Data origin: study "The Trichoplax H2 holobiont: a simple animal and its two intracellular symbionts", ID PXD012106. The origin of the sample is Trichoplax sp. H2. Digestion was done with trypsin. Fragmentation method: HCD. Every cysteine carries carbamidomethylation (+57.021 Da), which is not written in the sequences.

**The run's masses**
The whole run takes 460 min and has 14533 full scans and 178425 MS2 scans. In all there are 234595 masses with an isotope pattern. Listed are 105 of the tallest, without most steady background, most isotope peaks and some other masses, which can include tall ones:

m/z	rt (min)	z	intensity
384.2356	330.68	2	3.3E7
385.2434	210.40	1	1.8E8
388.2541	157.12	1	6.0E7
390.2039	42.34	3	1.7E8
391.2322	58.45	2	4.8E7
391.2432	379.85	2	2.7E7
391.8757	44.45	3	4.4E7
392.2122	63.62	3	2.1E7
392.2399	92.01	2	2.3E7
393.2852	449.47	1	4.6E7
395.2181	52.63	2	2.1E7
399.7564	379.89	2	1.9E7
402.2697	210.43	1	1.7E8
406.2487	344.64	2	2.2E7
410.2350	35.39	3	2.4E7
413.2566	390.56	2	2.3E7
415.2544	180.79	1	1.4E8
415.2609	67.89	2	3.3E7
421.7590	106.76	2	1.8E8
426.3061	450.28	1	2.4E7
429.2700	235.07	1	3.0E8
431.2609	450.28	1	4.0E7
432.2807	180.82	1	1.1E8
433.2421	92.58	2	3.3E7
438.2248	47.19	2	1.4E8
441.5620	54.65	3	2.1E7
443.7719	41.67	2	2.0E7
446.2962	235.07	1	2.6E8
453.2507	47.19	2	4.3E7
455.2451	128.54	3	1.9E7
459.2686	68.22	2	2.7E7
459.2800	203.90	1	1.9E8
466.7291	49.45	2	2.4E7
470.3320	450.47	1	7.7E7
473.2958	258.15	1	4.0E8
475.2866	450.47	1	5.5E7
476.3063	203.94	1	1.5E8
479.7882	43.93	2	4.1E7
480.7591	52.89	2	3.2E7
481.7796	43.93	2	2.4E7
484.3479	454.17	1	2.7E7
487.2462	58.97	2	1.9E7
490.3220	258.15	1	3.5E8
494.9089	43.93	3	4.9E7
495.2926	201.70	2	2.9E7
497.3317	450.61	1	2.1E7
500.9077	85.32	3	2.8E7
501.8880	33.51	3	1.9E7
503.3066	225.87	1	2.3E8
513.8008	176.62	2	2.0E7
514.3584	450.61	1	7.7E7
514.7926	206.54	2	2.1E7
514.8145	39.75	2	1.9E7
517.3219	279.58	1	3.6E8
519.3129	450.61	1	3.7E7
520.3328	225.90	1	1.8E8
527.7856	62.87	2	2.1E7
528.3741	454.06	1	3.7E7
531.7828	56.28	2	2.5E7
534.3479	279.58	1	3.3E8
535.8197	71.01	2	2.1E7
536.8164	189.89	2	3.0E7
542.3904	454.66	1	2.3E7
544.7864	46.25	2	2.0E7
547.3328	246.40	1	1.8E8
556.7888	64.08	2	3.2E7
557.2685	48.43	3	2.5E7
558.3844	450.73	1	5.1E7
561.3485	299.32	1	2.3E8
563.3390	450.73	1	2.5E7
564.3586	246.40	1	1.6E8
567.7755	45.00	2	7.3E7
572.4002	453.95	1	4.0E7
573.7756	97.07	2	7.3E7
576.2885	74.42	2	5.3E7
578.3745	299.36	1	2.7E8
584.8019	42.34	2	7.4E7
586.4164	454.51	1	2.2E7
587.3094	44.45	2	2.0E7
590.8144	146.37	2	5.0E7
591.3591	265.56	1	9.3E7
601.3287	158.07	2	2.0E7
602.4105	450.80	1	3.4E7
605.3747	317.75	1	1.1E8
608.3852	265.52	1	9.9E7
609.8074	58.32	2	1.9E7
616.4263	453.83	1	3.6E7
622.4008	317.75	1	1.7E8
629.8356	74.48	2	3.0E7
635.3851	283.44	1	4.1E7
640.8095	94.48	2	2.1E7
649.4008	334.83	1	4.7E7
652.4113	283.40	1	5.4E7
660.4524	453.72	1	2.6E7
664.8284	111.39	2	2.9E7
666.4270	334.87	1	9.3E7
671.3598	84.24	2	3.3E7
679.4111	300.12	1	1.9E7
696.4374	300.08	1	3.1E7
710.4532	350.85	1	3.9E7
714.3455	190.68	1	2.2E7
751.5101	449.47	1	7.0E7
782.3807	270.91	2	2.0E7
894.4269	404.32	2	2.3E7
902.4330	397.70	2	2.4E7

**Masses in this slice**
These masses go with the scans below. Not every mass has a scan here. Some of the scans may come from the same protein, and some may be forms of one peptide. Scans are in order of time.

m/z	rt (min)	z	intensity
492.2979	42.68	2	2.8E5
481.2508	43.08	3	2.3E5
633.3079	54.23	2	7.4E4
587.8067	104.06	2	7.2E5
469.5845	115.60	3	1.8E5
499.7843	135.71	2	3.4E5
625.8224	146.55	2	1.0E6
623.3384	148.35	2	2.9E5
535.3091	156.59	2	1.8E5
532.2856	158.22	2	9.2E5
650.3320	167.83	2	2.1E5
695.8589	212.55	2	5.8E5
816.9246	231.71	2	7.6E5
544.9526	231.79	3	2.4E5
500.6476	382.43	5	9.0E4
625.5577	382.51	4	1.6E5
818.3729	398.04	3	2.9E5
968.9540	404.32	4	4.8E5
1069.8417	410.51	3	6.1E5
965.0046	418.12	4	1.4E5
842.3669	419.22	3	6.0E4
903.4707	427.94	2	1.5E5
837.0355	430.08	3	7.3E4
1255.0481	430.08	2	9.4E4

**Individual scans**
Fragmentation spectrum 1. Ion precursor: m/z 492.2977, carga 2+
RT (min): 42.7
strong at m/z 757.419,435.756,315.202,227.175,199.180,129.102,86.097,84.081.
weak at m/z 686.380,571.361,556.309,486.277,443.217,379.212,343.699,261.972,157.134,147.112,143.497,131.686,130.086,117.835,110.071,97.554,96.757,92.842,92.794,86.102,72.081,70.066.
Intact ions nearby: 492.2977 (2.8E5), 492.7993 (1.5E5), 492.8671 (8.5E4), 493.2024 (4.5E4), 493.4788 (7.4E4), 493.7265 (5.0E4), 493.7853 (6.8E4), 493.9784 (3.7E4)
Match: LLADKQPAK
Estimated confidence: firm, 99%
Protein: 3-oxoacyl-[acyl-carrier-protein] reductase (TRIADDRAFT_28580, B3S461, Trichoplax adhaerens)
Fragment assignments:
m/z 70.07: imm P
m/z 84.08: imm K-NH3
m/z 86.10: imm L/I
m/z 129.10: y1-H2O
m/z 130.09: y1-NH3
m/z 147.11: y1
m/z 199.18: a2
m/z 227.18: b2
m/z 315.20: y3
m/z 343.70: y6^2
m/z 379.21: y7^2
m/z 435.76: y8^2
m/z 571.36: y5
m/z 686.38: y6
m/z 757.42: y7

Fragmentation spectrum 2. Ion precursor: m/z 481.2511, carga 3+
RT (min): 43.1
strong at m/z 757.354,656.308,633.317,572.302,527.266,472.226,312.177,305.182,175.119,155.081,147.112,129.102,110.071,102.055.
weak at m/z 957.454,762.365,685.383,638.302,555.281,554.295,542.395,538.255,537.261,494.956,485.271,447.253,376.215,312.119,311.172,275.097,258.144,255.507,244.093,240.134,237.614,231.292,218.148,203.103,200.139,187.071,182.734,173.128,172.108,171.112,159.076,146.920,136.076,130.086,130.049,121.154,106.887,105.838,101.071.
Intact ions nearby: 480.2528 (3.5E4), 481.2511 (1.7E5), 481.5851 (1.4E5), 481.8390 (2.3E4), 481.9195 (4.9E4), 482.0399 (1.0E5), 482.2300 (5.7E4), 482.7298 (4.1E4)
Match: KENISITESQHR
Estimated confidence: firm, 99%
Protein: 3-oxoacyl-[acyl-carrier-protein] reductase (TRIADDRAFT_28580, B3S461, Trichoplax adhaerens)
Fragment assignments:
m/z 101.07: imm Q
m/z 102.06: imm E
m/z 110.07: imm H
m/z 175.12: y1
m/z 240.13: b2-H2O
m/z 258.14: b2
m/z 312.18: y2
m/z 485.27: b4
m/z 527.27: y4
m/z 554.30: b5-H2O
m/z 555.28: b5-NH3
m/z 572.30: b5
m/z 638.30: y5-H2O
m/z 656.31: y5
m/z 685.38: b6
m/z 757.35: y6

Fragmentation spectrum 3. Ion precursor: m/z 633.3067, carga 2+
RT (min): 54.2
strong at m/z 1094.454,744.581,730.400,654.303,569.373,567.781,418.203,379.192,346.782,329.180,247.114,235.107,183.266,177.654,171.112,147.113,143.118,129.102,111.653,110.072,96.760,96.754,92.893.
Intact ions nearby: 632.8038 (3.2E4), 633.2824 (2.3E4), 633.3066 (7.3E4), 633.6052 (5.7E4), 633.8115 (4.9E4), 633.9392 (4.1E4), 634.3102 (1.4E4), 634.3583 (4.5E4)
Match: unidentified

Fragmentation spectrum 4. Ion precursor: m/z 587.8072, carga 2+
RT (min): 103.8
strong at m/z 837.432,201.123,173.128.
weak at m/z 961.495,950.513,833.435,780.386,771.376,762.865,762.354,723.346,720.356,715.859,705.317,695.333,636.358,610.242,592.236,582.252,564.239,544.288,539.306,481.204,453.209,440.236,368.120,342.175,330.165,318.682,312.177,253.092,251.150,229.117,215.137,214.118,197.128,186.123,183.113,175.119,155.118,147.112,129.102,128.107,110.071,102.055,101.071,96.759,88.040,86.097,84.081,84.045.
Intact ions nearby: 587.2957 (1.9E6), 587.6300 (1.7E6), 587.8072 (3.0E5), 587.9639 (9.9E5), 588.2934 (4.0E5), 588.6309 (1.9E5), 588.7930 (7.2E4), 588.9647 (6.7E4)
Match: NVQLSESEIR
Estimated confidence: good, 90%
Protein: Serine/threonine-protein phosphatase (TRIADDRAFT_30170, B3S6H7, Trichoplax adhaerens)
Fragment assignments:
m/z 84.05: imm E-H2O
m/z 86.10: imm L/I
m/z 101.07: imm Q
m/z 102.06: imm E
m/z 175.12: y1
m/z 186.12: a2
m/z 214.12: b2
m/z 342.18: b3
m/z 720.36: y6
m/z 833.44: y7
m/z 961.50: y8
Further peaks fit a co-eluting peptide: TVELDDHLGGSPVQHR/3 at m/z 587.30, with b2 201.12, y2 312.18, b3 330.17, y3 440.24, y4 539.31, y5 636.36, y8 837.43, y9 950.51

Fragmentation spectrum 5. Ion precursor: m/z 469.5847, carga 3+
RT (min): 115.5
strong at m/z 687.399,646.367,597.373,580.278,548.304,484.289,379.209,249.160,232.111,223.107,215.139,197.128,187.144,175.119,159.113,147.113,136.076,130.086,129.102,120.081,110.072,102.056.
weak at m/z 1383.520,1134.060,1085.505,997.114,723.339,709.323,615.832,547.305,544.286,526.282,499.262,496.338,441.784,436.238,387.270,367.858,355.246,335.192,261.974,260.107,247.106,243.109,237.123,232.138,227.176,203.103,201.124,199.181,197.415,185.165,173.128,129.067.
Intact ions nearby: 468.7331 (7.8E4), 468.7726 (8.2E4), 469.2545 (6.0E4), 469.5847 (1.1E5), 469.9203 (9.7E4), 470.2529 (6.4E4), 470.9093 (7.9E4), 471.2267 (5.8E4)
Match: RVVELTESNFGR
Estimated confidence: firm, 99%
Protein: Calsequestrin (TRIADDRAFT_56011, B3RTQ7, Trichoplax adhaerens)
Fragment assignments:
m/z 102.06: imm E
m/z 120.08: b2-NH3^2
m/z 175.12: y1
m/z 232.14: y2
m/z 355.25: b3
m/z 379.21: y3
m/z 484.29: b4
m/z 580.28: y5
m/z 597.37: b5
m/z 709.32: y6

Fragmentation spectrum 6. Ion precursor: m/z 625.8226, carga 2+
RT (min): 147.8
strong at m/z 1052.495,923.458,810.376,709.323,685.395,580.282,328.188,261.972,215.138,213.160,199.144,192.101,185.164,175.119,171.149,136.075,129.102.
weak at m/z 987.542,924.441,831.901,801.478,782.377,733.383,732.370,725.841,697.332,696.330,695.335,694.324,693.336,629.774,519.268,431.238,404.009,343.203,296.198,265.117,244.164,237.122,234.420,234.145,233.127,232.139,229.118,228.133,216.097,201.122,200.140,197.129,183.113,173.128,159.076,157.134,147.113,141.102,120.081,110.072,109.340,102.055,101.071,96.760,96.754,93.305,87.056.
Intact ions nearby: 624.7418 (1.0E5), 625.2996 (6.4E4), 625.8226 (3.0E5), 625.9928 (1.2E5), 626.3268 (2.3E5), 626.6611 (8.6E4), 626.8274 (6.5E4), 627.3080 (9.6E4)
Compared with scan 5, the neutral mass is about 156.10 Da lighter. The peaks in common include scan 5's y1, y2, y5 and y6. Moved by the same mass: that scan's b3 to 199.14 (b2 here), b4 to 328.19 (b3 here).
Match: VVELTESNFGR
Estimated confidence: firm, 99%
Protein: Calsequestrin (TRIADDRAFT_56011, B3RTQ7, Trichoplax adhaerens)
Fragment assignments:
m/z 87.06: imm N
m/z 102.06: imm E
m/z 120.08: imm F
m/z 171.15: a2
m/z 175.12: y1
m/z 197.13: int(LT-H2O)
m/z 199.14: b2
m/z 201.12: int(VE-CO)
m/z 215.14: int(LT)
m/z 229.12: int(VE)
m/z 232.14: y2
m/z 328.19: b3
m/z 580.28: y5
m/z 709.32: y6
m/z 810.38: y7
m/z 923.46: y8
m/z 1052.50: y9

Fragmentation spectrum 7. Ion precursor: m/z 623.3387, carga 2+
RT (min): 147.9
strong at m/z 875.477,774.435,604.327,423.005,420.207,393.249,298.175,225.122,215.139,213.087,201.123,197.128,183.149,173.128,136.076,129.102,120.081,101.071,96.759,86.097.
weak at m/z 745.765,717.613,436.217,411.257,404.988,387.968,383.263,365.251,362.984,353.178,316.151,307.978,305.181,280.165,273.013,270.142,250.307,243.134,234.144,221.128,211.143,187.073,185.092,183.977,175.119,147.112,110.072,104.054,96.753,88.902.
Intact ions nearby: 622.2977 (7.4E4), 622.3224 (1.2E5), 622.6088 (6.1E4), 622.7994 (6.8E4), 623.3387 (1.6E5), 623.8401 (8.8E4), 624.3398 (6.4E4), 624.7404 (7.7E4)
Match: ELQTGLAIDASK
Estimated confidence: firm, 99%
Protein: glutamyl aminopeptidase (TRIADDRAFT_24600, B3RUZ4, Trichoplax adhaerens)
Fragment assignments:
m/z 86.10: imm L/I
m/z 101.07: imm Q
m/z 129.10: y1-H2O
m/z 147.11: y1
m/z 215.14: a2
m/z 225.12: b2-H2O
m/z 234.14: y2
m/z 243.13: b2
m/z 305.18: y3
m/z 353.18: b3-H2O
m/z 420.21: y4
m/z 604.33: y6
m/z 774.44: y8
m/z 875.48: y9

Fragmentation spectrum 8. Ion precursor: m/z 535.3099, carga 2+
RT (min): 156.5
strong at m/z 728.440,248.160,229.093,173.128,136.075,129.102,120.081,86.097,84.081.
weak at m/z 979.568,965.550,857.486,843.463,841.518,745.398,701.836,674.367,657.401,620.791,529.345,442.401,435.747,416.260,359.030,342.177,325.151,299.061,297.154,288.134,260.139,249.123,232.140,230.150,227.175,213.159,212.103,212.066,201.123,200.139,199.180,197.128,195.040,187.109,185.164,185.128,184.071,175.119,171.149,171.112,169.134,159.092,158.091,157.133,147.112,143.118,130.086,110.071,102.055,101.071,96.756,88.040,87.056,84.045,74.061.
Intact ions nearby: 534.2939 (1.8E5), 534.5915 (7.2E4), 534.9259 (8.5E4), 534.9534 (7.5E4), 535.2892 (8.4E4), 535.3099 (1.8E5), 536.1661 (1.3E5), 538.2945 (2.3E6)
Match: NNIAQIALGR
Estimated confidence: firm, 99%
Protein: Ribosome assembly factor mrt4 (TRIADDRAFT_51180, B3SD18, Trichoplax adhaerens)
Fragment assignments:
m/z 84.05: imm Q-NH3
m/z 86.10: imm L/I
m/z 87.06: a1
m/z 101.07: imm Q
m/z 143.12: int(LG-CO)
m/z 157.13: int(IA-CO)
m/z 158.09: y1-NH3
m/z 171.11: int(LG)
m/z 175.12: y1
m/z 185.13: int(IA)
m/z 212.07: b2-NH3
m/z 229.09: b2
m/z 232.14: y2
m/z 325.15: b3-NH3
m/z 342.18: b3
m/z 416.26: y4
m/z 529.35: y5
m/z 657.40: y6
m/z 728.44: y7
m/z 841.52: y8

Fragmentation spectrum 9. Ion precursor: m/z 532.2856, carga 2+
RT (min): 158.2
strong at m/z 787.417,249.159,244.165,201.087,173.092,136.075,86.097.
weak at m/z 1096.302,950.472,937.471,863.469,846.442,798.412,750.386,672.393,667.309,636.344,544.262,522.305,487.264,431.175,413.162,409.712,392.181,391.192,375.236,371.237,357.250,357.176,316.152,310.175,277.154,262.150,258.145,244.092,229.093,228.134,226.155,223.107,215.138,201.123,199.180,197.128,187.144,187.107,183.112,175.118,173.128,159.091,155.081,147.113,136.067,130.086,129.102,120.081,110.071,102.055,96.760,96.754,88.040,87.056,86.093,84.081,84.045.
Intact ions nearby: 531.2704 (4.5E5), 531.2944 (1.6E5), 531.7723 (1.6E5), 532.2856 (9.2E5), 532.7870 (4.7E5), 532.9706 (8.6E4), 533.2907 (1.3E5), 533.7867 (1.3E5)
Match: LYDSVELPK
Estimated confidence: firm, 99%
Protein: Calsequestrin (TRIADDRAFT_56011, B3RTQ7, Trichoplax adhaerens)
Fragment assignments:
m/z 84.05: imm E-H2O
m/z 84.08: imm K-NH3
m/z 86.10: imm L/I
m/z 88.04: imm D
m/z 102.06: imm E
m/z 129.10: y1-H2O
m/z 130.09: y1-NH3
m/z 136.08: imm Y
m/z 147.11: y1
m/z 187.11: int(SV)
m/z 226.16: y2-H2O
m/z 244.17: y2
m/z 249.16: a2
m/z 277.15: b2
m/z 316.15: int(SVE)
m/z 357.25: y3
m/z 392.18: b3
m/z 431.18: int(DSVE)
m/z 672.39: y6
m/z 787.42: y7
m/z 950.47: y8

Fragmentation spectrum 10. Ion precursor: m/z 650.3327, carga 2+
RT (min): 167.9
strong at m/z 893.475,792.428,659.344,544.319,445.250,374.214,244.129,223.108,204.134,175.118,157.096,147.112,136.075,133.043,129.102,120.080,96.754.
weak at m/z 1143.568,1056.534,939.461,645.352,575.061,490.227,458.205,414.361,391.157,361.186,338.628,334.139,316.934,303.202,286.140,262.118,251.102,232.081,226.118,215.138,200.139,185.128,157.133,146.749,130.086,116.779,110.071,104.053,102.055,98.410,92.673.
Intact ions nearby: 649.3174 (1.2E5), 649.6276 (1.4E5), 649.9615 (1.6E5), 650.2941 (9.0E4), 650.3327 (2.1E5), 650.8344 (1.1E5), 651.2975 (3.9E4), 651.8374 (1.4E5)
Match: GVSYTFGGEVVGK
Estimated confidence: firm, 99%
Protein: Serine/threonine-protein phosphatase (TRIADDRAFT_30170, B3S6H7, Trichoplax adhaerens)
Fragment assignments:
m/z 102.06: imm E
m/z 120.08: imm F
m/z 129.10: a2
m/z 130.09: y1-NH3
m/z 136.08: imm Y
m/z 147.11: y1
m/z 157.10: b2
m/z 204.13: y2
m/z 223.11: int(SY-CO)
m/z 226.12: b3-H2O
m/z 244.13: b3
m/z 251.10: int(SY)
m/z 262.12: int(FGG)
m/z 286.14: int(GEV)
m/z 303.20: y3
m/z 490.23: b5-H2O
m/z 645.35: y7
m/z 792.43: y8
m/z 893.48: y9
m/z 1056.53: y10
m/z 1143.57: y11
Further peaks fit a co-eluting peptide: SPCIVDDNCNIDVAAQR/3 at m/z 649.63, with y1 175.12, y3 374.21, y4 445.25, b4 458.21, y5 544.32, y6 659.34

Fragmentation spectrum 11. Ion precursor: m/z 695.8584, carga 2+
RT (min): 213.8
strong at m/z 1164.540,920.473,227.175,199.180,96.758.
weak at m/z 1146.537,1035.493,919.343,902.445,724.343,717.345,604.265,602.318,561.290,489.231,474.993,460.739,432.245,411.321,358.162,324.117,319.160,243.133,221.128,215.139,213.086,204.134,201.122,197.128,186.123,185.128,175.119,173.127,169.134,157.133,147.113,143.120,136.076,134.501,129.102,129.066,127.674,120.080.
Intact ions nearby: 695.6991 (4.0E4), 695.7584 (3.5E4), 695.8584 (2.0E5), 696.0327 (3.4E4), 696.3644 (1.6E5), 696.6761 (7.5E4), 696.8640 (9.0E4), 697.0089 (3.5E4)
Match: LLEDPVYEIDGK
Estimated confidence: firm, 99%
Protein: Calsequestrin (TRIADDRAFT_56011, B3RTQ7, Trichoplax adhaerens)
Fragment assignments:
m/z 129.10: y1-H2O
m/z 136.08: imm Y
m/z 147.11: y1
m/z 169.13: int(PV-CO)
m/z 186.12: y2-H2O
m/z 197.13: int(PV)
m/z 199.18: a2
m/z 204.13: y2
m/z 213.09: int(DP)
m/z 215.14: int(LE-CO)
m/z 227.18: b2
m/z 243.13: int(LE)
m/z 319.16: y3
m/z 358.16: int(LED)
m/z 432.25: y4
m/z 460.74: y8^2
m/z 489.23: int(PVYE)
m/z 561.29: y5
m/z 602.32: int(PVYEI)
m/z 717.35: int(PVYEID)
m/z 724.34: y6
m/z 920.47: y8
m/z 1035.49: y9
m/z 1146.54: y10-H2O
m/z 1164.54: y10

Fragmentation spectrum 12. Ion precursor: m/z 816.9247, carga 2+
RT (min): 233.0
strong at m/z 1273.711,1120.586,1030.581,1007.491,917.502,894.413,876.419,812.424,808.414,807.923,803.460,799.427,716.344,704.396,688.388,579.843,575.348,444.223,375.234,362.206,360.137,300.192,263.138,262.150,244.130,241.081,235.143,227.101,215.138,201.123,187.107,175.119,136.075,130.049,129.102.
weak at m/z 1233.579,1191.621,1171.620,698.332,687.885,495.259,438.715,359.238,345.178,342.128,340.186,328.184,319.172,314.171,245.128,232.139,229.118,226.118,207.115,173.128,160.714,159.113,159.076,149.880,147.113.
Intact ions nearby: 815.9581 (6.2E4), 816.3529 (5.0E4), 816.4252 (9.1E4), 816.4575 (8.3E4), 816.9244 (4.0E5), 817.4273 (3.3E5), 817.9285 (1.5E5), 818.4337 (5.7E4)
Match: (ac)-SETDKLNVESIISR
Estimated confidence: firm, 99%
Protein: Serine/threonine-protein phosphatase (TRIADDRAFT_30170, B3S6H7, Trichoplax adhaerens)
Fragment assignments:
m/z 130.05: b1
m/z 173.13: int(SI-CO)
m/z 175.12: y1
m/z 201.12: int(SI)
m/z 229.12: int(VE)
m/z 241.08: b2-H2O
m/z 244.13: int(DK)
m/z 245.13: y2-NH3
m/z 262.15: y2
m/z 342.13: b3-H2O
m/z 345.18: int(TDK)
m/z 360.14: b3
m/z 375.23: y3
m/z 575.35: y5
m/z 579.84: y10^2
m/z 687.89: y12^2
m/z 688.39: y12^2 M+1
m/z 698.33: b6-H2O
m/z 704.40: y6
m/z 716.34: b6
m/z 803.46: y7
m/z 807.92: p-H2O^2
m/z 808.41: p-NH3^2
m/z 917.50: y8
m/z 1030.58: y9
m/z 1273.71: y11

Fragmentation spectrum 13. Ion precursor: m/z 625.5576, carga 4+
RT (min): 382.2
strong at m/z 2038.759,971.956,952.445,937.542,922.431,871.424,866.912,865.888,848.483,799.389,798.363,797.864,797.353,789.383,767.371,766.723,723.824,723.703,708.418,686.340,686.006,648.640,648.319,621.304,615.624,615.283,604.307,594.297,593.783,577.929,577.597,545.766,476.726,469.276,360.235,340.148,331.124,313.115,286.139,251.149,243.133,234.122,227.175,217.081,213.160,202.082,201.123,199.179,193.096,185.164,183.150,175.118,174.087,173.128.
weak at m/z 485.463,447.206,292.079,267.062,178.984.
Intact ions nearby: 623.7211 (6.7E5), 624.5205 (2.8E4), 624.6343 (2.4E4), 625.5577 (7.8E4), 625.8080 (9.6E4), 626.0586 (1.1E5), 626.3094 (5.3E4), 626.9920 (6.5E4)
Match: NSELLVIHFEMPHYGQEDGKR
Estimated confidence: firm, 99%
Protein: Calsequestrin (TRIADDRAFT_56011, B3RTQ7, Trichoplax adhaerens)
Fragment assignments:
m/z 174.09: a2
m/z 175.12: y1
m/z 185.16: int(LV-CO)
m/z 199.18: int(LL-CO)
m/z 202.08: b2
m/z 213.16: int(LV)
m/z 217.08: int(SE)
m/z 227.18: int(LL)
m/z 243.13: int(EL)
m/z 251.15: int(IH)
m/z 313.12: b3-H2O
m/z 331.12: b3
m/z 360.24: y3
m/z 476.73: y8^2
m/z 577.60: y14^3
m/z 593.78: y10^2
m/z 604.31: y5
m/z 615.28: y15^3
m/z 621.30: p-NH3^4
m/z 648.32: y16^3
m/z 686.01: y17^3
m/z 723.70: y18^3
m/z 723.82: y12^2
m/z 766.72: y19^3
m/z 789.38: y7
m/z 797.35: y13^2
m/z 865.89: y14^2
m/z 922.43: y15^2
m/z 952.45: y8
m/z 971.96: y16^2

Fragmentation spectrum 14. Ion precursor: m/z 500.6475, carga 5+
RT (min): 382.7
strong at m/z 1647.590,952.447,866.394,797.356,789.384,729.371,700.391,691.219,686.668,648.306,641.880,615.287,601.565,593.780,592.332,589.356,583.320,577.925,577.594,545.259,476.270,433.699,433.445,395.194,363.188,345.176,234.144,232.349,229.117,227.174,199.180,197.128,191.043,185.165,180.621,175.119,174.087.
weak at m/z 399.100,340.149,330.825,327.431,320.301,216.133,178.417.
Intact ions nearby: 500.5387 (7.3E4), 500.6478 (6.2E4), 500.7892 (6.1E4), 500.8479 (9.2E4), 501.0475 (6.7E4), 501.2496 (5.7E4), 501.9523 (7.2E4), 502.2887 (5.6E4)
The same neutral mass as scan 13, at another charge and at about the same time. Shared peaks include that scan's y1, y7, y8, y10^2, y13^2, y14^3, y15^3 and y16^3.
Match: NSELLVIHFEMPHYGQEDGKR
Estimated confidence: firm, 99%
Protein: Calsequestrin (TRIADDRAFT_56011, B3RTQ7, Trichoplax adhaerens)
Fragment assignments:
m/z 174.09: a2
m/z 175.12: y1
m/z 180.62: y3^2
m/z 395.19: y7^2
m/z 545.26: y9^2
m/z 577.59: y14^3
m/z 577.93: y14^3 M+1
m/z 593.78: y10^2
m/z 615.29: y15^3
m/z 648.31: y16^3
m/z 789.38: y7
m/z 797.36: y13^2
m/z 952.45: y8

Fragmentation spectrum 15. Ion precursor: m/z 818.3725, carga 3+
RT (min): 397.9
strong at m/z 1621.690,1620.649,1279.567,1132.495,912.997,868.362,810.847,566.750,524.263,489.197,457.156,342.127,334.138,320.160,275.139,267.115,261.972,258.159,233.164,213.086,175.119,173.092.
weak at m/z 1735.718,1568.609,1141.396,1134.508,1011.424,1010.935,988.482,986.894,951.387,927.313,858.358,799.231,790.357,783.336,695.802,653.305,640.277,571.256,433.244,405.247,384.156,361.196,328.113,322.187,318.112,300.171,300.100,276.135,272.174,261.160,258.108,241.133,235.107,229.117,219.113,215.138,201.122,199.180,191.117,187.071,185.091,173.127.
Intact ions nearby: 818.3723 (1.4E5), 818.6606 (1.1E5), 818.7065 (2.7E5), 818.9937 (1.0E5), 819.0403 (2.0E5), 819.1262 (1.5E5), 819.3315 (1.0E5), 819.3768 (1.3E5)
Match: TAFIWVDPDEFPNMHEYWR
Estimated confidence: firm, 99%
Protein: Calsequestrin (TRIADDRAFT_56011, B3RTQ7, Trichoplax adhaerens)
Fragment assignments:
m/z 173.09: b2
m/z 175.12: y1
m/z 185.09: int(DP-CO)
m/z 191.12: int(AF-CO)
m/z 213.09: int(DP)
m/z 219.11: int(AF)
m/z 233.16: int(FI-CO)
m/z 261.16: int(FI)
m/z 272.17: int(IW-CO)
m/z 300.17: int(IW)
m/z 320.16: b3
m/z 328.11: int(DPD)
m/z 342.13: int(PDE)
m/z 361.20: y2
m/z 405.25: a4
m/z 433.24: b4
m/z 457.16: int(DPDE)
m/z 489.20: int(PDEF)
m/z 524.26: y3
m/z 566.75: y8^2
m/z 653.31: y4
m/z 695.80: y10-H2O^2
m/z 790.36: y5
m/z 810.85: y12^2
m/z 868.36: y13^2
m/z 1010.94: y15^2
m/z 1132.50: y8
m/z 1279.57: y9
m/z 1735.72: y13

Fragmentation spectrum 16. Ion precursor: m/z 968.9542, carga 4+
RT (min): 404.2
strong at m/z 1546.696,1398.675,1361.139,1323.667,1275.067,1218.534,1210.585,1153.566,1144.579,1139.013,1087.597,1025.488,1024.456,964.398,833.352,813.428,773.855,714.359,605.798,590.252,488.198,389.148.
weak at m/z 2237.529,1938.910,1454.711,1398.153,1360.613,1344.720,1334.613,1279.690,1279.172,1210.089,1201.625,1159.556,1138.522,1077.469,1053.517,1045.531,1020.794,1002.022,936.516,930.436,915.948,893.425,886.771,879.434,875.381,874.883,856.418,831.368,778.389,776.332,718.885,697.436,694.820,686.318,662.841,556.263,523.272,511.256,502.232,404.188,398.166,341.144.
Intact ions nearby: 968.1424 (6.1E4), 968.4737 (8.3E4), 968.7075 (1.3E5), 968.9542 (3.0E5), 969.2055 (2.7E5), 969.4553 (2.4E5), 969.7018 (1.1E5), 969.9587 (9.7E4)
Match: IMRPTDVPDQGLLCDLLWSDPDKEIMGWGENDR picked at isotope +1
Estimated confidence: firm, 99%
Protein: Serine/threonine-protein phosphatase (TRIADDRAFT_30170, B3S6H7, Trichoplax adhaerens)
Fragment assignments:
m/z 341.14: int(PDQ)
m/z 389.15: int(LCD)
m/z 398.17: int(PDQG)
m/z 404.19: y3
m/z 502.23: int(LLCD)
m/z 590.25: y5
m/z 605.80: b11^2
m/z 714.36: b6
m/z 718.89: b13^2
m/z 773.86: y13^2
m/z 776.33: y6
m/z 813.43: b7
m/z 831.37: y14^2
m/z 833.35: y7
m/z 856.42: b15^2
m/z 874.88: y15^2
m/z 875.38: y15^2 M+1
m/z 964.40: y8
m/z 1024.46: y17^2
m/z 1053.52: b18-H2O^2
m/z 1077.47: y9
m/z 1138.52: y19^2
m/z 1153.57: b10
m/z 1210.59: b11
m/z 1218.53: y20^2
m/z 1275.07: y21^2
m/z 1323.67: b12
m/z 1334.61: y11
m/z 1398.15: b24^2
m/z 1454.71: b25^2
m/z 1546.70: y13

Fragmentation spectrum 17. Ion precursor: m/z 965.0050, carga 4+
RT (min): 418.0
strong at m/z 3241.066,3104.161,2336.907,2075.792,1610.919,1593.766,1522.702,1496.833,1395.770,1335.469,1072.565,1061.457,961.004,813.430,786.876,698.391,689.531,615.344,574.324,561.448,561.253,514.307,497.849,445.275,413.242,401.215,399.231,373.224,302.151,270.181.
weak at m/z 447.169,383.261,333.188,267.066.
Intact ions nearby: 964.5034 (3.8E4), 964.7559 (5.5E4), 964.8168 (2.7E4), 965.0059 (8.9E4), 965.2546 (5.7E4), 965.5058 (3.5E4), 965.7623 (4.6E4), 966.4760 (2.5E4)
Match: VVALETAEAEITCNAICPGFVLTPLIEQQIENIAK picked at isotope +2
Estimated confidence: tentative, 60%
Protein: 3-oxoacyl-[acyl-carrier-protein] reductase (TRIADDRAFT_28580, B3S461, Trichoplax adhaerens), if the peptide is right
Fragment assignments:
m/z 270.18: b3
m/z 383.26: b4
m/z 399.23: y7-H2O^2
m/z 401.22: int(PGFV)
m/z 445.28: y4
m/z 574.32: y5
m/z 615.34: int(PGFVLT)
m/z 698.39: y12^2
m/z 813.43: b8
m/z 1072.57: y9
m/z 1395.77: y12
m/z 1496.83: y13

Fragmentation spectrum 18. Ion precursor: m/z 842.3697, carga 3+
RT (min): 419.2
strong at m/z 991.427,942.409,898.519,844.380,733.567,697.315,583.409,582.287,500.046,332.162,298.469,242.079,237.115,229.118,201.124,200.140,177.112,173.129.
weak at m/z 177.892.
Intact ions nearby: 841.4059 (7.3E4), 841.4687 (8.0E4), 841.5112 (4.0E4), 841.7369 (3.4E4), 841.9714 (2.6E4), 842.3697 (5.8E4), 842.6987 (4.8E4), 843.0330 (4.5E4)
Match: DLSTWLDDVMDGSVM(ox)FDSFNSK
Estimated confidence: tentative, 50%
Alternatives: DLSTWLDDVM(ox)DGSVMFDSFNSK (speculative, 10%)
The fragments leave the site open.
Protein: Calsequestrin (TRIADDRAFT_56011, B3RTQ7, Trichoplax adhaerens), if the peptide is right
Fragment assignments (best match):
m/z 201.12: a2
m/z 229.12: b2
m/z 582.29: y5
m/z 697.32: y6
m/z 844.38: y7
m/z 991.43: y8

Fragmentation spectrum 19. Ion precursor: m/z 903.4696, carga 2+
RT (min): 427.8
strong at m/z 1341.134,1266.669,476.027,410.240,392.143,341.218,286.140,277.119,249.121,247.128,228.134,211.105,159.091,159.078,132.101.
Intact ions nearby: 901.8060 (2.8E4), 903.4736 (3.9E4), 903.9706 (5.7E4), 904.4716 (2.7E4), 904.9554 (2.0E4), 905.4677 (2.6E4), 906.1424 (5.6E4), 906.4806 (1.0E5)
Match: VQLLSIWSADGLFEDL
Estimated confidence: good, 90%
Protein: Ribosome assembly factor mrt4 (TRIADDRAFT_51180, B3SD18, Trichoplax adhaerens)
Fragment assignments:
m/z 132.10: y1
m/z 159.08: int(SA)
m/z 159.09: imm W
m/z 211.11: b2-NH3
m/z 228.13: b2
m/z 247.13: y2
m/z 249.12: int(FE-CO)
m/z 277.12: int(FE)
m/z 286.14: int(DGL)
m/z 341.22: b3
m/z 392.14: int(FED)
m/z 1266.67: b12-NH3

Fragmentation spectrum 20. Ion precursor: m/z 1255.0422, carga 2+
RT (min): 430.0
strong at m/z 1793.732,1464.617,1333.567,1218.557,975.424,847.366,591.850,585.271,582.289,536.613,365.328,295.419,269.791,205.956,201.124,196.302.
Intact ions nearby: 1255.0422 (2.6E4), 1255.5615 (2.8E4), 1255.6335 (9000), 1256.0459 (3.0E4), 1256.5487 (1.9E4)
Match: DLSTWLDDVMDGSVMFDSFNSK
Estimated confidence: good, 90%
Protein: Calsequestrin (TRIADDRAFT_56011, B3RTQ7, Trichoplax adhaerens)
Fragment assignments:
m/z 201.12: a2
m/z 582.29: y5
m/z 585.27: b5-H2O
m/z 975.42: y8
m/z 1218.56: y11
m/z 1333.57: y12
m/z 1464.62: y13
m/z 1793.73: y16

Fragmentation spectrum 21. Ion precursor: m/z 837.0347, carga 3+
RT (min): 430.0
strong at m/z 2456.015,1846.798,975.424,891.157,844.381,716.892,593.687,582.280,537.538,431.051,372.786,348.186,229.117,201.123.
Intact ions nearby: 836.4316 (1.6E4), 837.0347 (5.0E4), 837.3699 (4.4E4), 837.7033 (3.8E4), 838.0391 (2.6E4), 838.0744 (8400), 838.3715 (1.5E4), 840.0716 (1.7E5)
Match: DLSTWLDDVMDGSVMFDSFNSK
Estimated confidence: tentative, 60%
Protein: Calsequestrin (TRIADDRAFT_56011, B3RTQ7, Trichoplax adhaerens), if the peptide is right
Fragment assignments:
m/z 201.12: a2
m/z 229.12: b2
m/z 348.19: y3
m/z 582.28: y5
m/z 844.38: y7
m/z 975.42: y8

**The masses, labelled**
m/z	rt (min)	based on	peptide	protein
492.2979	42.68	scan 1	LLADKQPAK	3-oxoacyl-[acyl-carrier-protein] reductase (B3S461)
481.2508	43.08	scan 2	KENISITESQHR	3-oxoacyl-[acyl-carrier-protein] reductase (B3S461)
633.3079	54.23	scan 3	no label	-
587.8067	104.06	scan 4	NVQLSESEIR	Serine/threonine-protein phosphatase (B3S6H7)
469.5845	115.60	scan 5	RVVELTESNFGR	Calsequestrin (B3RTQ7)
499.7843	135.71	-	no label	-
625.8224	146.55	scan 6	VVELTESNFGR	Calsequestrin (B3RTQ7)
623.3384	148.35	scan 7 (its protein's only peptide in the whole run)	ELQTGLAIDASK	glutamyl aminopeptidase (B3RUZ4) (rests on one peptide)
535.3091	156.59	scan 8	NNIAQIALGR	Ribosome assembly factor mrt4 (B3SD18)
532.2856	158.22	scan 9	LYDSVELPK	Calsequestrin (B3RTQ7)
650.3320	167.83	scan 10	GVSYTFGGEVVGK	Serine/threonine-protein phosphatase (B3S6H7)
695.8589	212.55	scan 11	LLEDPVYEIDGK	Calsequestrin (B3RTQ7)
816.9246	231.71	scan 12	(ac)-SETDKLNVESIISR	Serine/threonine-protein phosphatase (B3S6H7)
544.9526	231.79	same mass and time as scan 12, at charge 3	(ac)-SETDKLNVESIISR	Serine/threonine-protein phosphatase (B3S6H7)
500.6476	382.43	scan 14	NSELLVIHFEMPHYGQEDGKR	Calsequestrin (B3RTQ7)
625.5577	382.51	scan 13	NSELLVIHFEMPHYGQEDGKR	Calsequestrin (B3RTQ7)
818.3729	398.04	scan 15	TAFIWVDPDEFPNMHEYWR	Calsequestrin (B3RTQ7)
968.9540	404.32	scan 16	IMRPTDVPDQGLLCDLLWSDPDKEIMGWGENDR picked at isotope +1	Serine/threonine-protein phosphatase (B3S6H7)
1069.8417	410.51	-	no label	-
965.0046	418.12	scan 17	VVALETAEAEITCNAICPGFVLTPLIEQQIENIAK picked at isotope +2 (uncertain)	3-oxoacyl-[acyl-carrier-protein] reductase (B3S461), if the peptide is right
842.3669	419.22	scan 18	DLSTWLDDVMDGSVM(ox)FDSFNSK (uncertain)	Calsequestrin (B3RTQ7), if the peptide is right
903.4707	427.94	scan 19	VQLLSIWSADGLFEDL	Ribosome assembly factor mrt4 (B3SD18)
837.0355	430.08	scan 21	DLSTWLDDVMDGSVMFDSFNSK (uncertain)	Calsequestrin (B3RTQ7), if the peptide is right
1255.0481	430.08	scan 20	DLSTWLDDVMDGSVMFDSFNSK	Calsequestrin (B3RTQ7)

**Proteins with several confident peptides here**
- Scans 1 and 2: 2 peptides of 3-oxoacyl-[acyl-carrier-protein] reductase (TRIADDRAFT_28580, B3S461, Trichoplax adhaerens). These scans cover residues 202-222 of its 259 residues. Scan 17 may belong here too.
- Scans 4, 10, 12 and 16: 4 peptides of Serine/threonine-protein phosphatase (TRIADDRAFT_30170, B3S6H7, Trichoplax adhaerens). These scans cover residues 2-15, 27-36 and 189-234 of its 328 residues.
- Scans 5, 6, 9, 11, 13, 14, 15 and 20: 7 peptides of Calsequestrin (TRIADDRAFT_56011, B3RTQ7, Trichoplax adhaerens). These scans cover residues 48-59, 63-83, 158-169, 174-182, 286-304 and 341-362 of its 373 residues. Scans 18 and 21 may belong here too.
- Scans 8 and 19: 2 peptides of Ribosome assembly factor mrt4 (TRIADDRAFT_51180, B3SD18, Trichoplax adhaerens). These scans cover residues 70-79 and 221-236 of its 236 residues.